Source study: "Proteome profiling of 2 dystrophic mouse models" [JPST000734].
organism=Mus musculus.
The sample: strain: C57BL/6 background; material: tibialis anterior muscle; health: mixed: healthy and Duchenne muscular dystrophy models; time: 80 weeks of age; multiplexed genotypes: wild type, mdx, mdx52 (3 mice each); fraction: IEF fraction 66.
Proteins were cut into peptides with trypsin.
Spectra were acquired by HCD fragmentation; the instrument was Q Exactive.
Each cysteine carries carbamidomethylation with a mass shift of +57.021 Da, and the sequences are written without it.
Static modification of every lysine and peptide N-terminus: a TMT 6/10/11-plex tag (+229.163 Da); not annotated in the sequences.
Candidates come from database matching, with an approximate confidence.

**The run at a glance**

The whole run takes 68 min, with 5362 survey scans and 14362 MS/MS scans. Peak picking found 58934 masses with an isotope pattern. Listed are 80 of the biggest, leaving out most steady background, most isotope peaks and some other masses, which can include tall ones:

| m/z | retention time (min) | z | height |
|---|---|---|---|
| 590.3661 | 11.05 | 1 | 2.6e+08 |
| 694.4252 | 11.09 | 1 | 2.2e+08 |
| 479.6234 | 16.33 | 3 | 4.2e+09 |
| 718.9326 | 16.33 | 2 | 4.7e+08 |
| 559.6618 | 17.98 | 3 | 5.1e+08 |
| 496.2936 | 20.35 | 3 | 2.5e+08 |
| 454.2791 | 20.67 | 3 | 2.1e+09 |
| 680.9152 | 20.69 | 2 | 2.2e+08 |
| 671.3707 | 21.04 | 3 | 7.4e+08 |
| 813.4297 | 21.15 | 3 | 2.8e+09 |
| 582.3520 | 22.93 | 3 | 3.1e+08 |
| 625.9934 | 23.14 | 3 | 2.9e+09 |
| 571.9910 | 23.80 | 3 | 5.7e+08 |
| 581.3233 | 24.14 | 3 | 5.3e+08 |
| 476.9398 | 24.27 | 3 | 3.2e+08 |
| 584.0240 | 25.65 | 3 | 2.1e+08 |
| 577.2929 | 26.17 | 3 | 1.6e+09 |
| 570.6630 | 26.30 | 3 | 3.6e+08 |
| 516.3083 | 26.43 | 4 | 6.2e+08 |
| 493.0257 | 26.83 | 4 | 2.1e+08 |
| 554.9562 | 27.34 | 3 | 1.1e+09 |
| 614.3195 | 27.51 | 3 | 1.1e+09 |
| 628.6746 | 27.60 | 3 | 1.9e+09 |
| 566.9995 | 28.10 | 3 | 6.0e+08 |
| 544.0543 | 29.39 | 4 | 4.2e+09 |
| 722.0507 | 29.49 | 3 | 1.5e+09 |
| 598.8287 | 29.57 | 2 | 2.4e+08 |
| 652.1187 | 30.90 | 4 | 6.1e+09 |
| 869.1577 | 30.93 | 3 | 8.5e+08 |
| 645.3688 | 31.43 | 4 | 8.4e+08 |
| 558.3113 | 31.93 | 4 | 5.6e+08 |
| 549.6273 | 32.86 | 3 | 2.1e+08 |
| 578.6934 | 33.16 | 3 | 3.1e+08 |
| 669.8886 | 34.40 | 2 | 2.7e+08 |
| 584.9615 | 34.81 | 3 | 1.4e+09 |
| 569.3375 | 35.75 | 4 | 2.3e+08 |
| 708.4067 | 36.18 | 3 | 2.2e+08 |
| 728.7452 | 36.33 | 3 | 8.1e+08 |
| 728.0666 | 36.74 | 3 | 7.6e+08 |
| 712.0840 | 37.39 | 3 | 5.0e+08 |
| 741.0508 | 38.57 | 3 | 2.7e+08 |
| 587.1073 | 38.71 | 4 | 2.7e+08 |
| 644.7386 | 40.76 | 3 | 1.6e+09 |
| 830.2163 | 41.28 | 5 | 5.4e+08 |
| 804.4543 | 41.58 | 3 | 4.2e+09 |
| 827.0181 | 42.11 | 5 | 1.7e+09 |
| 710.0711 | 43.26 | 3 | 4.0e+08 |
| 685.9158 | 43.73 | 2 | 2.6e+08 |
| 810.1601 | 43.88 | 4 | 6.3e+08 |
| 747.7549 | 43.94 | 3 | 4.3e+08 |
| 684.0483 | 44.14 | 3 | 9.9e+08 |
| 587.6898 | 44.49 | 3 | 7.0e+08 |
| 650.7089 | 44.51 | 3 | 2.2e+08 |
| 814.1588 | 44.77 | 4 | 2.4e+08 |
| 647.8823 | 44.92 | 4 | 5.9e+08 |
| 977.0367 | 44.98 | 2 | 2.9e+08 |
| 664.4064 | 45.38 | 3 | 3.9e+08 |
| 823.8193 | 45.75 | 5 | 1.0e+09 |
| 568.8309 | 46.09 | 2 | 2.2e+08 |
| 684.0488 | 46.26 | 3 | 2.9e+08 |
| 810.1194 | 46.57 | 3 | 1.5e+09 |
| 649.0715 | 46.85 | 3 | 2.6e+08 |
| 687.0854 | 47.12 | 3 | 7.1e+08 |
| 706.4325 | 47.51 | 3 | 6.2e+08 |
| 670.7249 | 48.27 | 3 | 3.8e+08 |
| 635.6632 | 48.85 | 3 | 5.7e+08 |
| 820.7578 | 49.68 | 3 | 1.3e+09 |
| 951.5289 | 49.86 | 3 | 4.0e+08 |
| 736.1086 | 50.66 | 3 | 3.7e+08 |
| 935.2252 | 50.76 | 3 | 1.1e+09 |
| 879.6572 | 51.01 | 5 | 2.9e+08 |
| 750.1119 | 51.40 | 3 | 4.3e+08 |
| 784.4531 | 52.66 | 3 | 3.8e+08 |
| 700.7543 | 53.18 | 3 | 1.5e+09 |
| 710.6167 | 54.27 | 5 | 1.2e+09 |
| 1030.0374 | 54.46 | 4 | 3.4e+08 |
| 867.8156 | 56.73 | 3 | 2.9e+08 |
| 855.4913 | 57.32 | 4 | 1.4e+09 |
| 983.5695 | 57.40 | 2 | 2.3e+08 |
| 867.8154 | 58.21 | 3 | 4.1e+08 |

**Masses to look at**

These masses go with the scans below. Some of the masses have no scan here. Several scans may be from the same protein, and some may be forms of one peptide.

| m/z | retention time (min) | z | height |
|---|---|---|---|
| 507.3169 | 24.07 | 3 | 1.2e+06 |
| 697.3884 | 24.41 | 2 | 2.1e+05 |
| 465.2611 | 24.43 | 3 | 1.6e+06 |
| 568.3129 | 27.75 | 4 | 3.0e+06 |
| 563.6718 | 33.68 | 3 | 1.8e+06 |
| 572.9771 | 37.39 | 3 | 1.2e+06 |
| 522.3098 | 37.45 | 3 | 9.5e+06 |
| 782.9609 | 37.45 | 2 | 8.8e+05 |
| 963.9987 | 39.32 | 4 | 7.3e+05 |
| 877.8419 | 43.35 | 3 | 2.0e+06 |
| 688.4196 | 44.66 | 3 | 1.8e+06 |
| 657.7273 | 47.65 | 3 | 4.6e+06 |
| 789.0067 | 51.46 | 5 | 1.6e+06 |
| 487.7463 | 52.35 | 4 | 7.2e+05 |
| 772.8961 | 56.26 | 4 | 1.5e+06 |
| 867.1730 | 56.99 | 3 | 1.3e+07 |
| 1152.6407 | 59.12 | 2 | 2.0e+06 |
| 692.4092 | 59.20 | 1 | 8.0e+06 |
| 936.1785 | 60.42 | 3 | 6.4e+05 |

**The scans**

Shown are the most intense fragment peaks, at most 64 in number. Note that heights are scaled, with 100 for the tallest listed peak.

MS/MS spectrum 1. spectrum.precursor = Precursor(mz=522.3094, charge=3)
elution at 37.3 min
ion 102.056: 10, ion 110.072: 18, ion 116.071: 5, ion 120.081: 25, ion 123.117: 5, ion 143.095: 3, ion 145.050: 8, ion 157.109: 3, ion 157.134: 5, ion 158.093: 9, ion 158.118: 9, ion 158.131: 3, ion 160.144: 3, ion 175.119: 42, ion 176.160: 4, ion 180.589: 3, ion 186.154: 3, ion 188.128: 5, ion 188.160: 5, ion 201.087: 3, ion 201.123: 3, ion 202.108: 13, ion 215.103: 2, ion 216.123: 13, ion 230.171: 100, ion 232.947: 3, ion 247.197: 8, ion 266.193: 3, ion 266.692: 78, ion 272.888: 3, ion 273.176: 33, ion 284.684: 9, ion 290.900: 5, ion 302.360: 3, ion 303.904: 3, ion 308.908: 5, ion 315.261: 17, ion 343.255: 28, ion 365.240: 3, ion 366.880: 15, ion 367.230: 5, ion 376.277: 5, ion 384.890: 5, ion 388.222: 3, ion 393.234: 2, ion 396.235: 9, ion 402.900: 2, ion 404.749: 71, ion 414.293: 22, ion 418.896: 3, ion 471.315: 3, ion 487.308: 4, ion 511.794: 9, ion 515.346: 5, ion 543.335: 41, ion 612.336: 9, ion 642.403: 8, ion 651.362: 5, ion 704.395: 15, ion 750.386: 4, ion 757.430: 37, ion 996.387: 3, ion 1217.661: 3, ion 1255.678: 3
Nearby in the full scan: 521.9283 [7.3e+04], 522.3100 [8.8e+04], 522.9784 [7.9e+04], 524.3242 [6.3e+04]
Proposed peptides:
1. IAEVDFEKR, probability 99%
Source protein: DnaJ homolog subfamily C member 7 (Dnajc7, Q9QYI3)
Peak assignments: {"175.119": "y(1) +R", "266.692": "y(2)^2+ +K", "404.749": "y(4)^2+ +FE", "511.794": "y(6)^2+ +VD", "343.255": "b(1) +I", "414.293": "b(2) +A", "543.335": "b(3) +E", "642.403": "b(4) +V", "757.430": "b(5) +D", "157.109": "y(1)-H2O", "158.093": "y(1)-NH3", "396.235": "y(4)-NH3^2+", "315.261": "a(1)", "201.087": "internal AE", "215.103": "internal VD", "487.308": "internal EK", "102.056": "imm E", "120.081": "imm F", "230.171": "tag ion"}

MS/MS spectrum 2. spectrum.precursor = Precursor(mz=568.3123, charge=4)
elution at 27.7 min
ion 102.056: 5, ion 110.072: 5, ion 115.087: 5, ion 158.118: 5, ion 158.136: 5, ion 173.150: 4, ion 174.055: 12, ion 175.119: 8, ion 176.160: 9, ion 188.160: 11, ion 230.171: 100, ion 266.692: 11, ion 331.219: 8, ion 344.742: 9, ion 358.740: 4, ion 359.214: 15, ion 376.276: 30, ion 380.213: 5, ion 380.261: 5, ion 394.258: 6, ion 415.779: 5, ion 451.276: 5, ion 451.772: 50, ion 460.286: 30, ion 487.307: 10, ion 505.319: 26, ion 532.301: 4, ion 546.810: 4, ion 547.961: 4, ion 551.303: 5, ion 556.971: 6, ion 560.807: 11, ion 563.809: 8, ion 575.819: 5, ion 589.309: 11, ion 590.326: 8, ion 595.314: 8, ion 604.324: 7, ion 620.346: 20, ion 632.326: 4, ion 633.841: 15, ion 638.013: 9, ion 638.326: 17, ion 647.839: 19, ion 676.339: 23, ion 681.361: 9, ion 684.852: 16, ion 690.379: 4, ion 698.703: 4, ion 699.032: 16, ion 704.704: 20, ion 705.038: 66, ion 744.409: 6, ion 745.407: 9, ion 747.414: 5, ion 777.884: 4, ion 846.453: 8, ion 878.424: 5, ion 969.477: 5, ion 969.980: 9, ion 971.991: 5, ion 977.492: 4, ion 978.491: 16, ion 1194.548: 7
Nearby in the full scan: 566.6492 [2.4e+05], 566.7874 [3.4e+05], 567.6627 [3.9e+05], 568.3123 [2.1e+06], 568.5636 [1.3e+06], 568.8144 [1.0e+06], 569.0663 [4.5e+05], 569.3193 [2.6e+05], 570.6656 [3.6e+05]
Proposed peptides:
1. EKADW(diox)SSLSRDEK, probability 90%
Source protein: Cytochrome c oxidase subunit 4 isoform 1, mitochondrial (Cox4i1, P19783)
Peak assignments: {"376.276": "y(1) +K", "505.319": "y(2) +E", "620.346": "y(3) +D", "532.301": "y(7)^2+", "575.819": "y(8)^2+ +S", "684.852": "y(9)^2+ +W(diox)", "777.884": "y(11)^2+ +AD", "638.013": "y(12)^3+ +K", "359.214": "b(1) +E", "358.740": "b(2)^2+ +K", "394.258": "b(3)^2+ +A", "451.772": "b(4)^2+ +D", "560.807": "b(5)^2+ +W(diox)", "604.324": "b(6)^2+ +S", "647.839": "b(7)^2+ +S", "589.309": "b(11)^3+", "632.326": "b(12)^3+ +E", "487.307": "y(2)-H2O", "380.213": "y(4)-NH3^2+", "846.453": "y(5)-NH3", "676.339": "y(9)-NH3^2+", "595.314": "b(6)-H2O^2+", "331.219": "a(1)", "563.809": "p-H2O^4+", "102.056": "imm E", "230.171": "tag ion"}

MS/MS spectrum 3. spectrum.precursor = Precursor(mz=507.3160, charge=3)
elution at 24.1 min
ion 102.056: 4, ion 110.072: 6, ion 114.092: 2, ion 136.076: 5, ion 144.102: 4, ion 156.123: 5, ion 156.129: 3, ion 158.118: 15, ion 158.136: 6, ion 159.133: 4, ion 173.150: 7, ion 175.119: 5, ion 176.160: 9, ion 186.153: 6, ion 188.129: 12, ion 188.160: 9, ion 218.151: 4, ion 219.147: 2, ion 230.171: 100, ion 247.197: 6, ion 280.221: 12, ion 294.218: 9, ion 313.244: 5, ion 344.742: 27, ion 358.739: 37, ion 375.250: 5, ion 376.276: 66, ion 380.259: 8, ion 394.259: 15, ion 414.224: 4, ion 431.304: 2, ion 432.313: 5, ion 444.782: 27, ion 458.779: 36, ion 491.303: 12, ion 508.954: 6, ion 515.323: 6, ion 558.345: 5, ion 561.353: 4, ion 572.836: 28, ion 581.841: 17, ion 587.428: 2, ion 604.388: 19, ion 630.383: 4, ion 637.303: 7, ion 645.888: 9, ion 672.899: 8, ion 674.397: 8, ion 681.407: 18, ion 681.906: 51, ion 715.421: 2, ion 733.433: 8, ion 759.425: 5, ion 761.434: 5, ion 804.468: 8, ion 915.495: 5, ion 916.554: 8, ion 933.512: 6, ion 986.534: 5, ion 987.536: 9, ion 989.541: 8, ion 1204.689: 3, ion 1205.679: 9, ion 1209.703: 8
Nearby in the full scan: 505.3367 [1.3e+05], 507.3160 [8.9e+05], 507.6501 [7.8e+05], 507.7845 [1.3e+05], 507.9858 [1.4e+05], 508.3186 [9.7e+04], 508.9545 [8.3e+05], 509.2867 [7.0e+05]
Proposed peptides:
1. KEAELDK, probability 99%
Source protein: Protein phosphatase 1A (Ppm1a, P49443)
Peak assignments: {"376.276": "y(1) +K", "491.303": "y(2) +D", "604.388": "y(3) +L", "733.433": "y(4) +E", "804.468": "y(5) +A", "933.512": "y(6) +E", "587.428": "b(1) +K", "294.218": "b(1)^2+", "358.739": "b(2)^2+ +E", "394.259": "b(3)^2+ +A", "916.554": "b(4) +E", "458.779": "b(4)^2+", "515.323": "b(5)^2+ +L", "572.836": "b(6)^2+ +D", "715.421": "y(4)-H2O", "915.495": "y(6)-H2O", "102.056": "imm E", "230.171": "tag ion"}

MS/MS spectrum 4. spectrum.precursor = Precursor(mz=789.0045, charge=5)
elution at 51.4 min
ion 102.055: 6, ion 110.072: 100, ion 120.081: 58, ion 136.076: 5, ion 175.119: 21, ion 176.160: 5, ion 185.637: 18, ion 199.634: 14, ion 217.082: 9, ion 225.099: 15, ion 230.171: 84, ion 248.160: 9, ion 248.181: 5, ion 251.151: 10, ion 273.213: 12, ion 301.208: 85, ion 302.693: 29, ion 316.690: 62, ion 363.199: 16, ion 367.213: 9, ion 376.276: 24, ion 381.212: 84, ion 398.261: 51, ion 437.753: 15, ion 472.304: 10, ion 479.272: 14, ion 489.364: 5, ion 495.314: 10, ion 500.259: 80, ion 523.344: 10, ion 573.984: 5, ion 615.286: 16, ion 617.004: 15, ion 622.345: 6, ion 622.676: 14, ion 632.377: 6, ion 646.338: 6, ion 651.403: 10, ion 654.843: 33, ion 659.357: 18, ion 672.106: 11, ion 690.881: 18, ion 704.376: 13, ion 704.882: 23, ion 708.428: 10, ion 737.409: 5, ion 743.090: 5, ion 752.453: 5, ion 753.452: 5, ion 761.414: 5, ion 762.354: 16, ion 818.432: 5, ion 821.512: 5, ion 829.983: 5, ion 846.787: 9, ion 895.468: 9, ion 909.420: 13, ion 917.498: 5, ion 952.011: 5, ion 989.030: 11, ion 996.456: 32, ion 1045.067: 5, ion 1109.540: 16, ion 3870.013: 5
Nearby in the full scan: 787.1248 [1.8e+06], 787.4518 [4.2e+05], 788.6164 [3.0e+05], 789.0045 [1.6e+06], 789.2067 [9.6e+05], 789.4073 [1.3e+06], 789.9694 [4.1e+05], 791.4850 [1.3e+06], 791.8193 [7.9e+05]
Proposed peptides:
1. APPHELTEEEKQQILHSEEFLSFFDHSTR via the M+1 peak, probability 45%
2. APPHELTEEEKQQ(deam)ILHSEEFLSFFDHSTR, probability 20%
3. APPHELTEEEKQ(deam)QILHSEEFLSFFDHSTR, probability 20%
Source protein: Cytoplasmic dynein 1 intermediate chain 2 (Dync1i2, O88487)
Peak assignments (top candidate): {"175.119": "y(1) +R", "363.199": "y(3) +ST", "500.259": "y(4) +H", "615.286": "y(5) +D", "762.354": "y(6) +F", "909.420": "y(7) +F", "996.456": "y(8) +S", "1109.540": "y(9) +L", "301.208": "b(1) +A", "398.261": "b(2) +P", "495.314": "b(3) +P", "632.377": "b(4) +H", "316.690": "b(4)^2+", "761.414": "b(5) +E", "381.212": "b(5)^2+", "437.753": "b(6)^2+ +L", "573.984": "b(11)^3+", "659.357": "b(13)^3+ +QQ", "1045.067": "b(14)^2+ +I", "895.468": "b(19)^3+", "479.272": "b(7)-H2O^2+", "273.213": "a(1)", "217.082": "internal SE", "225.099": "internal HS", "251.151": "internal LH", "102.055": "imm E", "110.072": "imm H", "120.081": "imm F", "230.171": "tag ion"}

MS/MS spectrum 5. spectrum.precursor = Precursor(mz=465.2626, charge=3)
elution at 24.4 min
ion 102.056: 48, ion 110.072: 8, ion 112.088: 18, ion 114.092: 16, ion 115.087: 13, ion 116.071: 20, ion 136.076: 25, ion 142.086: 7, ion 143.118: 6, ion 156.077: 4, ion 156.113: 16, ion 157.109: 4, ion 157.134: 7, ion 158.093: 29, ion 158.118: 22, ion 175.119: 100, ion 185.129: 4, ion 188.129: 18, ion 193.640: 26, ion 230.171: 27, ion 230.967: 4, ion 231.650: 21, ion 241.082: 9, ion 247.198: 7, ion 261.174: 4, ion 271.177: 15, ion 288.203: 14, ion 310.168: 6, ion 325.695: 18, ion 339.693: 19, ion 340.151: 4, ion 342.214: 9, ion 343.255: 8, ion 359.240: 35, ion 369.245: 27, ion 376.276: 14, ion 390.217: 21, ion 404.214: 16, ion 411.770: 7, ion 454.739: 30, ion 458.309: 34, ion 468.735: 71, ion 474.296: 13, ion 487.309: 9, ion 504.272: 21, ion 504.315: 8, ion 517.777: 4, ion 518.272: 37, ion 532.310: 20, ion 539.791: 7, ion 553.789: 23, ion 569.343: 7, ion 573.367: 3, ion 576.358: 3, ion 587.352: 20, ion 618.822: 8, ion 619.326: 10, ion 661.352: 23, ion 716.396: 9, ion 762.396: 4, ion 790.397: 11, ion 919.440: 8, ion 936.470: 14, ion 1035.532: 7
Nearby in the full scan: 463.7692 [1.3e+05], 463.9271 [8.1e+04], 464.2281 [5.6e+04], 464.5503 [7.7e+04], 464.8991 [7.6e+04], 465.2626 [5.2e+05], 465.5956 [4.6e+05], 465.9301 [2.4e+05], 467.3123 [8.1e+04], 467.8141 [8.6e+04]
Proposed peptides:
1. RYEEEVALR, probability 99%
Source protein: a variant or close relative of Keratin, type II cuticular Hb1 (Krt81, Q9ERE2), a common contaminant
Peak assignments: {"175.119": "y(1) +R", "288.203": "y(2) +L", "359.240": "y(3) +A", "458.309": "y(4) +V", "587.352": "y(5) +E", "716.396": "y(6) +E", "193.640": "b(1)^2+ +R", "339.693": "b(3)^2+ +YE", "404.214": "b(4)^2+ +E", "936.470": "b(5) +E", "468.735": "b(5)^2+", "1035.532": "b(6) +V", "518.272": "b(6)^2+", "553.789": "b(7)^2+ +A", "157.109": "y(1)-H2O", "158.093": "y(1)-NH3", "271.177": "y(2)-NH3", "342.214": "y(3)-NH3", "569.343": "y(5)-H2O", "532.310": "b(2)-NH3", "661.352": "b(3)-NH3", "790.397": "b(4)-NH3", "919.440": "b(5)-NH3", "157.134": "internal AL-CO", "185.129": "internal AL", "102.056": "imm E", "112.088": "imm R-NH3", "136.076": "imm Y", "230.171": "tag ion"}

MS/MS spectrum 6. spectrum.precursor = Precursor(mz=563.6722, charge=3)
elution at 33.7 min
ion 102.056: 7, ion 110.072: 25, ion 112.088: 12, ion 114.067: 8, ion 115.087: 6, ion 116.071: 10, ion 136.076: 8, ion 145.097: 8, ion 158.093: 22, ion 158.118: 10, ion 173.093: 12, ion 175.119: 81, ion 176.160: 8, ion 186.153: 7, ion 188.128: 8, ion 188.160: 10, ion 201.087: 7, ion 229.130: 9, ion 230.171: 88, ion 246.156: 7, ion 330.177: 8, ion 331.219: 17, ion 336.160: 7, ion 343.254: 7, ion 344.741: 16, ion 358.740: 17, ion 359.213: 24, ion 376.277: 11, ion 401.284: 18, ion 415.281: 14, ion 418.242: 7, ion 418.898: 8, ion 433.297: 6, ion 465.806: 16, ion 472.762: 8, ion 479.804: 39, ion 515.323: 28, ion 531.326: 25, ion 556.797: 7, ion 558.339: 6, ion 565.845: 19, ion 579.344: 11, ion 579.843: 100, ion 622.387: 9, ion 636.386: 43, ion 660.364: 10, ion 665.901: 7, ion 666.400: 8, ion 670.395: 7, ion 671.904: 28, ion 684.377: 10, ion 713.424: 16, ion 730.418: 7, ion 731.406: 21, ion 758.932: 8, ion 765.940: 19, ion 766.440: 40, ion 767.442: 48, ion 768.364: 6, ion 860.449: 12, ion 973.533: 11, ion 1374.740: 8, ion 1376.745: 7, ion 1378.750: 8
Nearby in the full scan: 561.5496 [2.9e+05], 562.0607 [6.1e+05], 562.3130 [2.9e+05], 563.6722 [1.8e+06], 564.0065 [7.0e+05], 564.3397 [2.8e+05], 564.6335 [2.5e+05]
Proposed peptides:
1. EKLEAELATAR, probability 99%
Source protein: Angiomotin (Amot, Q8VHG2)
Peak assignments: {"175.119": "y(1) +R", "246.156": "y(2) +A", "418.242": "y(4) +AT", "531.326": "y(5) +L", "660.364": "y(6) +E", "731.406": "y(7) +A", "860.449": "y(8) +E", "973.533": "y(9) +L", "665.901": "y(10)^2+ +K", "359.213": "b(1) +E", "358.740": "b(2)^2+ +K", "415.281": "b(3)^2+ +L", "479.804": "b(4)^2+ +E", "515.323": "b(5)^2+ +A", "579.843": "b(6)^2+ +E", "636.386": "b(7)^2+ +L", "671.904": "b(8)^2+ +A", "158.093": "y(1)-NH3", "229.130": "y(2)-NH3", "330.177": "y(3)-NH3", "713.424": "b(9)-H2O^2+", "331.219": "a(1)", "145.097": "internal AT-CO", "173.093": "internal AT", "201.087": "internal EA", "102.056": "imm E", "112.088": "imm R-NH3", "230.171": "tag ion", "666.400": "y(10)^2+ iso1"}

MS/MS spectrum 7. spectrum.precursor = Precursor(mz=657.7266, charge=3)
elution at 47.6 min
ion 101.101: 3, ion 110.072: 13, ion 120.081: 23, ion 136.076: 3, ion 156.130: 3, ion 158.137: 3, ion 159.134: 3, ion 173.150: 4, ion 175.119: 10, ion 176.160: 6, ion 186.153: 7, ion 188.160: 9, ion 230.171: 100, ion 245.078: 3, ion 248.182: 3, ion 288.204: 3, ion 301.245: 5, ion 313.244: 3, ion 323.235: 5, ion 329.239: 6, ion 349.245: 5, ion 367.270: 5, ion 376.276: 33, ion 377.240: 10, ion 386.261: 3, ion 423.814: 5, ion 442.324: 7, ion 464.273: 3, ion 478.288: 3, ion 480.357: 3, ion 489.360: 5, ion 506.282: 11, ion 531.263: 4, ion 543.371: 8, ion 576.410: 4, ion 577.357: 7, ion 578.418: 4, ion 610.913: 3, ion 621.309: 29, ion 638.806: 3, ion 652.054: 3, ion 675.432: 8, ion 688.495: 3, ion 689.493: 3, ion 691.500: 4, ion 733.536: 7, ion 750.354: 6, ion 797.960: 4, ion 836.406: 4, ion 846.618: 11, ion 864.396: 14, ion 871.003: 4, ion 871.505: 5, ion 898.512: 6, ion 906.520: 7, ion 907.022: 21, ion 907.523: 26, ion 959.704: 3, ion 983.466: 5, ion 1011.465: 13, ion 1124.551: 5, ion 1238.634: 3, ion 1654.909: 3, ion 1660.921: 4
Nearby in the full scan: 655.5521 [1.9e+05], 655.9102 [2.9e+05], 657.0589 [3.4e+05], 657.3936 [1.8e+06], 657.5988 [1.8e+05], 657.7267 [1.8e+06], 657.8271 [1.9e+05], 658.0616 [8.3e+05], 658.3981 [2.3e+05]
Proposed peptides:
1. VLTPEEQLADKLR via the M+1 peak, probability 45%
2. VLTPEEQ(deam)LADKLR, probability 20%
Either deamidation, or the instrument picked a heavier isotope.
Source protein: Eukaryotic translation initiation factor 3 subunit J-A (Eif3j1, Q3UGC7) (or a close relative), if the peptide is right
Peak assignments (top candidate): {"175.119": "y(1) +R", "288.204": "y(2) +L", "323.235": "y(3)^2+ +K", "329.239": "b(1) +V", "442.324": "b(2) +L", "543.371": "b(3) +T", "898.512": "b(6) +PEE", "301.245": "a(1)", "230.171": "tag ion"}

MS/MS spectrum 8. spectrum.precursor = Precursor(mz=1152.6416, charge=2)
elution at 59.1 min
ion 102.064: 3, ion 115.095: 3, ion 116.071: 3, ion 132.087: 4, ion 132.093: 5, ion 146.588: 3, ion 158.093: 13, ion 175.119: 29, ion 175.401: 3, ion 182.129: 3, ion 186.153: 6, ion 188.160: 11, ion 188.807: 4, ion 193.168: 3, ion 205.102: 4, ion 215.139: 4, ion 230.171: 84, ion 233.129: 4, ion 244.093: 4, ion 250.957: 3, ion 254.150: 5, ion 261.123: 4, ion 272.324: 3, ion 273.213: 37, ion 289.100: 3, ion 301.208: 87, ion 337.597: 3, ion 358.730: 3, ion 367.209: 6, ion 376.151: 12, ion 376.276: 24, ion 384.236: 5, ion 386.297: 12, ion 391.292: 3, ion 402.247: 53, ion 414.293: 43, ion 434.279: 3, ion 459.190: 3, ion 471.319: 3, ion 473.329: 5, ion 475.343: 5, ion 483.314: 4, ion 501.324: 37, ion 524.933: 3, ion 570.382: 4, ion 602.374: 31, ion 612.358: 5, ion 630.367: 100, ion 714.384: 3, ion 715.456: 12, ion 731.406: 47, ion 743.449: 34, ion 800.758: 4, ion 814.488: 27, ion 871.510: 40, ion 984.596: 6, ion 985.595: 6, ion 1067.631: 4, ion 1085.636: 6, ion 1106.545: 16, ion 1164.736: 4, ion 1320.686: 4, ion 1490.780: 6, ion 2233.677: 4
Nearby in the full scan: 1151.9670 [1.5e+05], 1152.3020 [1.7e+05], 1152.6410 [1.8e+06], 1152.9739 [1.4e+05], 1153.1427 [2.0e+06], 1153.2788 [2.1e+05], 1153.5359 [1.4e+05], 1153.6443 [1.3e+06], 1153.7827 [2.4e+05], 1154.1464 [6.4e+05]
Proposed peptides:
1. ALSEIAGITLPYDLTDQVR, probability 40%
2. ALSEIAGITLPYDTLDQVR, probability 30%
The peaks leave doubt about the order of one residue pair.
Peak assignments (top candidate): {"175.119": "y(1) +R", "402.247": "y(3) +QV", "731.406": "y(6) +LTD", "1106.545": "y(9) +PYD", "1320.686": "y(11) +TL", "1490.780": "y(13) +GI", "301.208": "b(1) +A", "414.293": "b(2) +L", "501.324": "b(3) +S", "630.367": "b(4) +E", "743.449": "b(5) +I", "814.488": "b(6) +A", "871.510": "b(7) +G", "984.596": "b(8) +I", "1085.636": "b(9) +T", "158.093": "y(1)-NH3", "384.236": "y(3)-H2O", "714.384": "y(6)-NH3", "483.314": "b(3)-H2O", "612.358": "b(4)-H2O", "1067.631": "b(9)-H2O", "273.213": "a(1)", "386.297": "a(2)", "473.329": "a(3)", "602.374": "a(4)", "715.456": "a(5)", "215.139": "internal IT", "233.129": "internal PY-CO", "244.093": "internal DQ", "261.123": "internal PY", "376.151": "internal PYD", "230.171": "tag ion", "985.595": "b(8) iso1"}

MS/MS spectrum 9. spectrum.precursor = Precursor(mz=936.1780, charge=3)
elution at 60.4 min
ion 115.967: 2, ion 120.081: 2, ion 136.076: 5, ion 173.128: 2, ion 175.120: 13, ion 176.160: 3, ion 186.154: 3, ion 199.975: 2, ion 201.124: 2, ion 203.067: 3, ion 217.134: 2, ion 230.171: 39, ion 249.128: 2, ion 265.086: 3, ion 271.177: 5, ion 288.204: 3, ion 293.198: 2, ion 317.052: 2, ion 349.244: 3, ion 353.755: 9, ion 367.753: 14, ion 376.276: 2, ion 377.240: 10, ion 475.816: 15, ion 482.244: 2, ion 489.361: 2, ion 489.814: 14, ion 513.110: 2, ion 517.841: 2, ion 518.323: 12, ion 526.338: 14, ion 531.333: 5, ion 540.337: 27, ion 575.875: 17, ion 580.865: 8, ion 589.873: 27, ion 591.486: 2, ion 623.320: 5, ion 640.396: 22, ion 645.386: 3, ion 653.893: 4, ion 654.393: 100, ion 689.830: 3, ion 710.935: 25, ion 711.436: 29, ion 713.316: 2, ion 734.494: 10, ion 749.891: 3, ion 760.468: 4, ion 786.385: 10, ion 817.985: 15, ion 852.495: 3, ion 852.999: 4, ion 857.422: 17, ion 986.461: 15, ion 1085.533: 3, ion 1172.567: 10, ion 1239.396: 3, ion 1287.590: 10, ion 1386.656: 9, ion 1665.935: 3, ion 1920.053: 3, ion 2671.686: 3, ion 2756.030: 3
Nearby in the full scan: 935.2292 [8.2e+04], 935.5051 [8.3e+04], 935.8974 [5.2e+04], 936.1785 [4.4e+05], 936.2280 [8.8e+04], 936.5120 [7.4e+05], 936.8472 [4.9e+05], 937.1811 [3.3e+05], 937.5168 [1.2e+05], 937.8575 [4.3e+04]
Proposed peptides:
1. FKPFTVEIVDSVEAYATM(diox)LR, probability 85%
Source protein: Phosphoglucomutase-1 (Pgm1, Q9D0F9)
Peak assignments: {"175.120": "y(1) +R", "288.204": "y(2) +L", "623.320": "y(5) +ATM(diox)", "786.385": "y(6) +Y", "857.422": "y(7) +A", "986.461": "y(8) +E", "1085.533": "y(9) +V", "1172.567": "y(10) +S", "1287.590": "y(11) +D", "1386.656": "y(12) +V", "377.240": "b(1) +F", "734.494": "b(2) +K", "367.753": "b(2)^2+", "489.814": "b(4)^2+ +PF", "540.337": "b(5)^2+ +T", "589.873": "b(6)^2+ +V", "654.393": "b(7)^2+ +E", "710.935": "b(8)^2+ +I", "760.468": "b(9)^2+ +V", "817.985": "b(10)^2+ +D", "271.177": "y(2)-NH3", "531.333": "b(5)-H2O^2+", "580.865": "b(6)-H2O^2+", "645.386": "b(7)-H2O^2+", "852.495": "b(11)-H2O^2+", "349.244": "a(1)", "173.128": "internal TV-CO", "201.124": "internal TV", "203.067": "internal DS", "265.086": "internal TM(diox)", "120.081": "imm F", "136.076": "imm Y", "230.171": "tag ion", "711.436": "b(8)^2+ iso1", "852.999": "b(11)-H2O^2+ iso1"}

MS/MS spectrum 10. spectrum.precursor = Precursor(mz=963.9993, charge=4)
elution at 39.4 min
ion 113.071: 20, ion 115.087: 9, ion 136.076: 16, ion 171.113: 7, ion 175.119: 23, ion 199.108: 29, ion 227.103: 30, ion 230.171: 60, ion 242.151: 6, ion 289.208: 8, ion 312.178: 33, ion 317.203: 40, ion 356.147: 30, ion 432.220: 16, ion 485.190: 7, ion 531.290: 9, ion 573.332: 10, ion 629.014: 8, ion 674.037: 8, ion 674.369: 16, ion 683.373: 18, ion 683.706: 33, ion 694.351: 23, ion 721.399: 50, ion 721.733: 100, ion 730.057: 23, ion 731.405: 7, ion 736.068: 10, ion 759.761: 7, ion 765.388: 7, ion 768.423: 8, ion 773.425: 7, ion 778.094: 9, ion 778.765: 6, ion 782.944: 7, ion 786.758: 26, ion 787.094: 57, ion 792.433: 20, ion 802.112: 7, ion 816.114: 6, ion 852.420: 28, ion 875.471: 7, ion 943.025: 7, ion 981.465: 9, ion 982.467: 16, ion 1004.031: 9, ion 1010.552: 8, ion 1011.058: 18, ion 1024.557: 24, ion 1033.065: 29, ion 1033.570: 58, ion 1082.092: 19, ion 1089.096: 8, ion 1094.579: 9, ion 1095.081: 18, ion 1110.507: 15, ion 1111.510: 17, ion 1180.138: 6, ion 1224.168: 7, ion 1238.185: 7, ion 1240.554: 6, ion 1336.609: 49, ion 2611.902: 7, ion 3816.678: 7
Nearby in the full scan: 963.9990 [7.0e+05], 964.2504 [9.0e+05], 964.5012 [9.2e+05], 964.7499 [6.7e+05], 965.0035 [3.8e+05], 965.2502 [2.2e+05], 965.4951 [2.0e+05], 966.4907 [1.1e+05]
Proposed peptides:
1. SPGETSKPRPFAGGGYRLGAAPEEESAYVAGER via the M+1 peak, probability 80%
2. SPGETSKPRPFAGGGYR(cit)LGAAPEEESAYVAGER, probability 5%
Either deamidation, or the instrument picked a heavier isotope.
Source protein: NSFL1 cofactor p47 (Nsfl1c, Q9CZ44)
Peak assignments (top candidate): {"175.119": "y(1) +R", "432.220": "y(4) +AGE", "531.290": "y(5) +V", "694.351": "y(6) +Y", "765.388": "y(7) +A", "852.420": "y(8) +S", "981.465": "y(9) +E", "1110.507": "y(10) +E", "1336.609": "y(12) +PE", "317.203": "b(1) +S", "573.332": "b(7)^2+", "943.025": "b(15)^2+", "629.014": "b(15)^3+", "1024.557": "b(16)^2+ +Y", "683.373": "b(16)^3+", "289.208": "a(1)", "242.151": "internal LGA", "356.147": "internal PEE", "485.190": "internal PEEE", "136.076": "imm Y", "230.171": "tag ion", "683.706": "b(16)^3+ iso1", "982.467": "y(9) iso1", "1111.510": "y(10) iso1"}

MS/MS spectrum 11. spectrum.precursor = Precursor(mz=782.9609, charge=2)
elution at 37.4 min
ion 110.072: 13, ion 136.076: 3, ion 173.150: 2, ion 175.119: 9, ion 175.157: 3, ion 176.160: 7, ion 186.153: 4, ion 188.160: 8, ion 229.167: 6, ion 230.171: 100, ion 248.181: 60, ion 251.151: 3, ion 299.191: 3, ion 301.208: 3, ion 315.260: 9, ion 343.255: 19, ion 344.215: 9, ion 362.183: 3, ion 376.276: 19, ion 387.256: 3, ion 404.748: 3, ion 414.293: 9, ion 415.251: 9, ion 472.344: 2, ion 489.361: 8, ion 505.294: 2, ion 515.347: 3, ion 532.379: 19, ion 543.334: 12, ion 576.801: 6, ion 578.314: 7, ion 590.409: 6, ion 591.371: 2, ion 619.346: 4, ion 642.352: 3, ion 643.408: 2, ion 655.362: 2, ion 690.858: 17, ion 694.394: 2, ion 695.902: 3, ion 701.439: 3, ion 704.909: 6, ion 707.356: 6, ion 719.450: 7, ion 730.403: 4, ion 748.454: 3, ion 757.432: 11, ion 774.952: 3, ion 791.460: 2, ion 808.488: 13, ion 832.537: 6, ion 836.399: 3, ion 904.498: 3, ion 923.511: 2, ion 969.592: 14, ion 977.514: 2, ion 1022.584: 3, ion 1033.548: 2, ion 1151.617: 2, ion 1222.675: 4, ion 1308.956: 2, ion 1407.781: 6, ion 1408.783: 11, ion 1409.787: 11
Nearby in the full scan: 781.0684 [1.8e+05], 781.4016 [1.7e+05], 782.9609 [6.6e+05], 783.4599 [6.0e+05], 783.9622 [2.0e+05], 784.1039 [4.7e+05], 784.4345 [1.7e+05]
The same neutral mass as scan 1, at another charge and at about the same time. Shared peaks include scan 1's b(1), b(2), b(3), b(5), y(1) and y(4)^2+.
Proposed peptides:
1. IAEVDFEKR, probability 99%
Source protein: DnaJ homolog subfamily C member 7 (Dnajc7, Q9QYI3)
Peak assignments: {"175.119": "y(1) +R", "532.379": "y(2) +K", "808.488": "y(4) +FE", "404.748": "y(4)^2+", "923.511": "y(5) +D", "1022.584": "y(6) +V", "1151.617": "y(7) +E", "1222.675": "y(8) +A", "343.255": "b(1) +I", "414.293": "b(2) +A", "543.334": "b(3) +E", "757.432": "b(5) +VD", "904.498": "b(6) +F", "1033.548": "b(7) +E", "695.902": "b(8)^2+ +K", "643.408": "y(3)-H2O", "791.460": "y(4)-NH3", "315.260": "a(1)", "230.171": "tag ion"}

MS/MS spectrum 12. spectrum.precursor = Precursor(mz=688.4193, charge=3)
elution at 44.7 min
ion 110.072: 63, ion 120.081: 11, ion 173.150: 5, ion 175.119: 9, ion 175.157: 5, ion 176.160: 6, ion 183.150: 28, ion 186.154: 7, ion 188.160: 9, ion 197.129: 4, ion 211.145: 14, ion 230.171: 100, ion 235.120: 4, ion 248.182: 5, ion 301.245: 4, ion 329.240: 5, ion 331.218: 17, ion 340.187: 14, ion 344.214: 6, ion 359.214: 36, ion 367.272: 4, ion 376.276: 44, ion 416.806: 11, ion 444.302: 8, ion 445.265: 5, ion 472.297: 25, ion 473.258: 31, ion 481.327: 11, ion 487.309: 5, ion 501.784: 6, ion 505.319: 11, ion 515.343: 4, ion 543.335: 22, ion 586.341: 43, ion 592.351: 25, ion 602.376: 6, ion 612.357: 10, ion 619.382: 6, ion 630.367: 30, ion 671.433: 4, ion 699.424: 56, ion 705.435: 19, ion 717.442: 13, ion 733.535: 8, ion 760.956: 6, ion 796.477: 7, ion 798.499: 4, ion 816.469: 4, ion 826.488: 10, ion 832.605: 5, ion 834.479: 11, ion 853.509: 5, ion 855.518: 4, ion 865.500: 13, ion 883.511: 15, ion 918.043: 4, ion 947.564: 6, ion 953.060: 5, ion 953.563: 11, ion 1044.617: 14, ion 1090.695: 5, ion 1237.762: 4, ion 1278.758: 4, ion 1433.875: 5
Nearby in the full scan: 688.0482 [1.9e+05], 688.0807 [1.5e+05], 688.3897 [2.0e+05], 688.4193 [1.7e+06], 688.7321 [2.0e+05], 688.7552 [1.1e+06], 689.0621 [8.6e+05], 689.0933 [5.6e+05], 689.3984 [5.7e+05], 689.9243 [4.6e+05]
Proposed peptides:
1. ELASPVFEEVKK, probability 99%
Source protein: Tryptophan--tRNA ligase, mitochondrial (Wars2, Q9CYK1)
Peak assignments: {"376.276": "y(1) +K", "733.535": "y(2) +K", "367.272": "y(2)^2+", "832.605": "y(3) +V", "416.806": "y(3)^2+", "481.327": "y(4)^2+ +E", "1090.695": "y(5) +E", "1237.762": "y(6) +F", "619.382": "y(6)^2+", "1433.875": "y(8) +PV", "717.442": "y(8)^2+", "760.956": "y(9)^2+ +S", "796.477": "y(10)^2+ +A", "359.214": "b(1) +E", "472.297": "b(2) +L", "543.335": "b(3) +A", "630.367": "b(4) +S", "826.488": "b(6) +PV", "612.357": "b(4)-H2O", "331.218": "a(1)", "444.302": "a(2)", "515.343": "a(3)", "602.376": "a(4)", "798.499": "a(6)", "120.081": "imm F", "230.171": "tag ion"}

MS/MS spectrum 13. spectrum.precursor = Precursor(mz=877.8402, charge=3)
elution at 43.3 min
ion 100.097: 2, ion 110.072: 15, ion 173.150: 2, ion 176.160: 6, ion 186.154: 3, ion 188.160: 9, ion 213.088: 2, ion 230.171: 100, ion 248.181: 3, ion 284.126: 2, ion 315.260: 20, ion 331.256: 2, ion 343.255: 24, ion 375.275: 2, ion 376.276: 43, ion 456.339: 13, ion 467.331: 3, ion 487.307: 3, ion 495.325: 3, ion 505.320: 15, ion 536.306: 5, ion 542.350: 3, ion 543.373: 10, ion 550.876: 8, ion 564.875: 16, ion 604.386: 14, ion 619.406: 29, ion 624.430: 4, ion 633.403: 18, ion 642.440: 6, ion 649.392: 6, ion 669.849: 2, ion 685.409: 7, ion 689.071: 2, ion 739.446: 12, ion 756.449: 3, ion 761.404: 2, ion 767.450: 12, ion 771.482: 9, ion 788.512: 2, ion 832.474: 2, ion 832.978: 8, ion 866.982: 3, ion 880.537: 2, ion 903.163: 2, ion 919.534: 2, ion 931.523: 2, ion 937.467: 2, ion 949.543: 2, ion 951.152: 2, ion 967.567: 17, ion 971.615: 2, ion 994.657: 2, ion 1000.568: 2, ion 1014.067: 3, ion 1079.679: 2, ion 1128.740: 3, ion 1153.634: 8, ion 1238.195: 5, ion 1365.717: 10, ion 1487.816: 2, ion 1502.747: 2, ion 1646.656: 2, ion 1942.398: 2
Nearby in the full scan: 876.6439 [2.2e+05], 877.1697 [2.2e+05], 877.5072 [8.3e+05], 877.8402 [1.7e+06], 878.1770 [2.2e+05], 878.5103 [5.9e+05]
Proposed peptides:
1. ILSVEKHPDADSLYVEK via the M+1 peak, probability 99%
Source protein: Tyrosine--tRNA ligase, cytoplasmic (Yars1, Q91WQ3)
Peak assignments: {"376.276": "y(1) +K", "505.320": "y(2) +E", "604.386": "y(3) +V", "767.450": "y(4) +Y", "880.537": "y(5) +L", "967.567": "y(6) +S", "1153.634": "y(8) +AD", "1365.717": "y(10) +PD", "343.255": "b(1) +I", "456.339": "b(2) +L", "543.373": "b(3) +S", "642.440": "b(4) +V", "771.482": "b(5) +E", "1128.740": "b(6) +K", "564.875": "b(6)^2+", "633.403": "b(7)^2+ +H", "739.446": "b(9)^2+ +PD", "832.474": "b(11)^2+ +AD", "1014.067": "b(14)^2+ +SLY", "487.307": "y(2)-H2O", "624.430": "b(4)-H2O", "866.982": "b(12)-H2O^2+", "315.260": "a(1)", "213.088": "internal PD", "284.126": "internal PDA", "467.331": "internal KH-CO", "495.325": "internal KH", "110.072": "imm H", "230.171": "tag ion", "832.978": "b(11)^2+ iso1"}

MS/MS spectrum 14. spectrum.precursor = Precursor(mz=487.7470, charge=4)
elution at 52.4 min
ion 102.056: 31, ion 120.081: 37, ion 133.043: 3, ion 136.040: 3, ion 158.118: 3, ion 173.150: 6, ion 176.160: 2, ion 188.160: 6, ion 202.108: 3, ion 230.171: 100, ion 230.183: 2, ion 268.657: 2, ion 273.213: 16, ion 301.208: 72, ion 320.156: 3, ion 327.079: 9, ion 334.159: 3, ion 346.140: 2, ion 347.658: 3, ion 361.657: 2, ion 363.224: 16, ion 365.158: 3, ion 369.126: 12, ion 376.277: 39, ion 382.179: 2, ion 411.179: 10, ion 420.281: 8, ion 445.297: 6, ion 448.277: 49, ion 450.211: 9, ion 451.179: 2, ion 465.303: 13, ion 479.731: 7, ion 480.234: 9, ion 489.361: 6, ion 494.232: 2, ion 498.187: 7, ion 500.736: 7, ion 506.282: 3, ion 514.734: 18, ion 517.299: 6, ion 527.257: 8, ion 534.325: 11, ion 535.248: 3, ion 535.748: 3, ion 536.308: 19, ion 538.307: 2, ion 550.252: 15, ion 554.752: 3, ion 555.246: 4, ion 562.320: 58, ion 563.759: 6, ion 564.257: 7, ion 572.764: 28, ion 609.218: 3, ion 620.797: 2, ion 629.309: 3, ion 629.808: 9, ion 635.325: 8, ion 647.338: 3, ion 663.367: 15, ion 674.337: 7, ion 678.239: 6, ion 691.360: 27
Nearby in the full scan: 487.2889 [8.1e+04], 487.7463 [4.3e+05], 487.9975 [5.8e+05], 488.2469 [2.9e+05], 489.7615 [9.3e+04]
Proposed peptides:
1. AFNELGEALAECK, carrying a calcium ion in place of two protons (+37.947 Da) at an undetermined site, probability 90%
Source protein: Myosin-binding protein C, fast-type (Mybpc2, Q5XKE0)
Peak assignments: {"376.277": "y(1) +K", "536.308": "y(2) +C", "268.657": "y(2)^2+", "479.731": "y(6)^2+", "572.764": "y(8)^2+ +GE", "629.309": "y(9)^2+ +L", "301.208": "b(1) +A", "448.277": "b(2) +F", "562.320": "b(3) +N", "691.360": "b(4) +E", "535.248": "y(7)-H2O^2+", "563.759": "y(8)-H2O^2+", "620.797": "y(9)-NH3^2+", "674.337": "b(4)-NH3", "273.213": "a(1)", "420.281": "a(2)", "534.325": "a(3)", "663.367": "a(4)", "102.056": "imm E", "120.081": "imm F", "133.043": "imm C(cam)", "230.171": "tag ion", "535.748": "y(7)-H2O^2+ iso1", "564.257": "y(8)-H2O^2+ iso1"}

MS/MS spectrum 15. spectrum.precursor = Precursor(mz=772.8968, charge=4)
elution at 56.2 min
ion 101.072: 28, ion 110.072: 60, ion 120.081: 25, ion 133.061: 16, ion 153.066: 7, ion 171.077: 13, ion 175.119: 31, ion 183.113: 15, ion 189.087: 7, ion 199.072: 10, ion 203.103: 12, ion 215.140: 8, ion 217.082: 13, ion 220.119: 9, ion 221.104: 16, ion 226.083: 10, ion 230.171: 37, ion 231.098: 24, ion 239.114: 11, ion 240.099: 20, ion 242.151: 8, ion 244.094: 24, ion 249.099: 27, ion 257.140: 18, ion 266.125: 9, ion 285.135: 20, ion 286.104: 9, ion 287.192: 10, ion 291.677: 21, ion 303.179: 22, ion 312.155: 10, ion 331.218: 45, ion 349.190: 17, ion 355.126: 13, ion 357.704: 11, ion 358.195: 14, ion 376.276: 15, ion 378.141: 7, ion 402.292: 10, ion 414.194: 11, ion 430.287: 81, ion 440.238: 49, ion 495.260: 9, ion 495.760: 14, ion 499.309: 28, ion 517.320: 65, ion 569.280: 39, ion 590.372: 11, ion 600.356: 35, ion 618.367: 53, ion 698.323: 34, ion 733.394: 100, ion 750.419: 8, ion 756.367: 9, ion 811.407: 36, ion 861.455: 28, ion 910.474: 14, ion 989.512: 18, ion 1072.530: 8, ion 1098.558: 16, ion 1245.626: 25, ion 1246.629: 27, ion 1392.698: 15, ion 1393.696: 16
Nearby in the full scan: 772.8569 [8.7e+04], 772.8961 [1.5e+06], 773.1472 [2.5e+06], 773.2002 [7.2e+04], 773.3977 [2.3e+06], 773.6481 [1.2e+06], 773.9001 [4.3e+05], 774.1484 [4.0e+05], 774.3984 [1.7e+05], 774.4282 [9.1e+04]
Proposed peptides:
1. TVSTDQQVTELQHFFSTVLEEHQR, probability 99%
Source protein: Aminopeptidase (Lvrn, E9QJR0)
Peak assignments: {"175.119": "y(1) +R", "303.179": "y(2) +Q", "440.238": "y(3) +H", "569.280": "y(4) +E", "698.323": "y(5) +E", "811.407": "y(6) +L", "910.474": "y(7) +V", "1098.558": "y(9) +ST", "1245.626": "y(10) +F", "1392.698": "y(11) +F", "331.218": "b(1) +T", "430.287": "b(2) +V", "517.320": "b(3) +S", "618.367": "b(4) +T", "733.394": "b(5) +D", "861.455": "b(6) +Q", "989.512": "b(7) +Q", "1393.696": "b(22)^2+", "756.367": "y(12)-H2O^2+", "499.309": "b(3)-H2O", "600.356": "b(4)-H2O", "402.292": "a(2)", "590.372": "a(4)", "171.077": "internal ST-H2O", "189.087": "internal ST", "199.072": "internal TD-H2O", "203.103": "internal TE-CO", "217.082": "internal TD", "231.098": "internal TE", "242.151": "internal LQ", "244.094": "internal DQ", "257.140": "internal HF-CO", "266.125": "internal QH", "285.135": "internal HF", "101.072": "imm Q", "110.072": "imm H", "120.081": "imm F", "230.171": "tag ion", "1246.629": "y(10) iso1"}

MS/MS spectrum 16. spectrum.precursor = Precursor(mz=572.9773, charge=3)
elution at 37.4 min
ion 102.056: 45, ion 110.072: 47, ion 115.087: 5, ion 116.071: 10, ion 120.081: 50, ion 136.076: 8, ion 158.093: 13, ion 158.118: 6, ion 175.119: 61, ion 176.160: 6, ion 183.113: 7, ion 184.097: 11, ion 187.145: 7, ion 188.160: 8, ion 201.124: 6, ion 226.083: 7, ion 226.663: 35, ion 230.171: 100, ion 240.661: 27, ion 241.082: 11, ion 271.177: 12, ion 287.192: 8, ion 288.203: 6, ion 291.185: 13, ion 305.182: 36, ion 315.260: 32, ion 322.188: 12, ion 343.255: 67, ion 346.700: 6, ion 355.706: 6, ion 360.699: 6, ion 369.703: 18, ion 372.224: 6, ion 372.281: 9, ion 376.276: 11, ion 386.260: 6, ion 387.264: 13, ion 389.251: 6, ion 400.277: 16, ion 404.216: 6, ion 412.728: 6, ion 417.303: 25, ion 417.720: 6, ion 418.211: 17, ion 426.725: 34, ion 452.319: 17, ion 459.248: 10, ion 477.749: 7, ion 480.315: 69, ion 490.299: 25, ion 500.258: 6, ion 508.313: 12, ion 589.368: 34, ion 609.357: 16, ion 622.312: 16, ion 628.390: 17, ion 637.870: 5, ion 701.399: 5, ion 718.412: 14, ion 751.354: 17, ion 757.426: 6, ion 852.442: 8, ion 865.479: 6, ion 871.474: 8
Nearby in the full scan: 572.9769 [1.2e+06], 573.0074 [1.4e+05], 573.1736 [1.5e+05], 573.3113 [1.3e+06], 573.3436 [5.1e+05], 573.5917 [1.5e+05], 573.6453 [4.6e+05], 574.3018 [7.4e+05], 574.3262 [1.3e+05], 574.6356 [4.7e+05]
Proposed peptides:
1. LHEENFEVTTLR, probability 99%
Source protein: CCA tRNA nucleotidyltransferase 1, mitochondrial (Trnt1, Q8K1J6)
Peak assignments: {"175.119": "y(1) +R", "288.203": "y(2) +L", "389.251": "y(3) +T", "490.299": "y(4) +T", "589.368": "y(5) +V", "718.412": "y(6) +E", "865.479": "y(7) +F", "343.255": "b(1) +L", "480.315": "b(2) +H", "240.661": "b(2)^2+", "609.357": "b(3) +E", "305.182": "b(3)^2+", "369.703": "b(4)^2+ +E", "852.442": "b(5) +N", "426.725": "b(5)^2+", "500.258": "b(6)^2+ +F", "158.093": "y(1)-NH3", "271.177": "y(2)-NH3", "372.224": "y(3)-NH3", "360.699": "b(4)-H2O^2+", "417.720": "b(5)-H2O^2+", "418.211": "b(5)-NH3^2+", "315.260": "a(1)", "452.319": "a(2)", "183.113": "internal VT-H2O", "201.124": "internal VT", "102.056": "imm E", "110.072": "imm H", "120.081": "imm F", "230.171": "tag ion"}

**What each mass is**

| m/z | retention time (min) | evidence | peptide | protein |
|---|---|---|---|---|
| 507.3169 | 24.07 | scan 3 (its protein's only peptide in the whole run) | KEAELDK | Ppm1a (rests on one peptide) |
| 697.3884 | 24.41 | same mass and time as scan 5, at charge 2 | RYEEEVALR | a variant or close relative of Krt81, a contaminant |
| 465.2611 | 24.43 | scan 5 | RYEEEVALR | a variant or close relative of Krt81, a contaminant |
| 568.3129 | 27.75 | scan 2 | EKADW(diox)SSLSRDEK | Cox4i1 |
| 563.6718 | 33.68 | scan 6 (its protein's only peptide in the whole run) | EKLEAELATAR | Amot (rests on one peptide) |
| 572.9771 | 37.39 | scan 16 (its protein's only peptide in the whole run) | LHEENFEVTTLR | Trnt1 (rests on one peptide) |
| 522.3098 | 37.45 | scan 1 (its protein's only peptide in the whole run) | IAEVDFEKR | Dnajc7 (rests on one peptide) |
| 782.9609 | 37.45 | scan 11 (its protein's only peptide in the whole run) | IAEVDFEKR | Dnajc7 (rests on one peptide) |
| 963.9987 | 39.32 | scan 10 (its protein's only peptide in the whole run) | SPGETSKPRPFAGGGYRLGAAPEEESAYVAGER via the M+1 peak (uncertain) | Nsfl1c (rests on one peptide) |
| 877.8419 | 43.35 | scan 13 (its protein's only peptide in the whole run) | ILSVEKHPDADSLYVEK via the M+1 peak | Yars1 (rests on one peptide) |
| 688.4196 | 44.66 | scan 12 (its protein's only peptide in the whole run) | ELASPVFEEVKK | Wars2 (rests on one peptide) |
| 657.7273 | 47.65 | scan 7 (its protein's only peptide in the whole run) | VLTPEEQLADKLR via the M+1 peak (only a guess) | Eif3j1 (or a close relative), if the peptide is right (rests on one peptide) |
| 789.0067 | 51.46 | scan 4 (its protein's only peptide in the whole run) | APPHELTEEEKQQILHSEEFLSFFDHSTR via the M+1 peak (modification uncertain) | Dync1i2 (rests on one peptide) |
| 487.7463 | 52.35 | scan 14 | AFNELGEALAECK + a calcium ion in place of two protons (+37.947 Da) (site open) | Mybpc2 |
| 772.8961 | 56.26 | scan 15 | TVSTDQQVTELQHFFSTVLEEHQR | Lvrn |
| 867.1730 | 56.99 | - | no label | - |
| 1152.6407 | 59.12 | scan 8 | ALSEIAGITLPYDLTDQVR (only a guess) | - |
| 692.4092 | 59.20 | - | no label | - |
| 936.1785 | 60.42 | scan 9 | FKPFTVEIVDSVEAYATM(diox)LR | Pgm1 |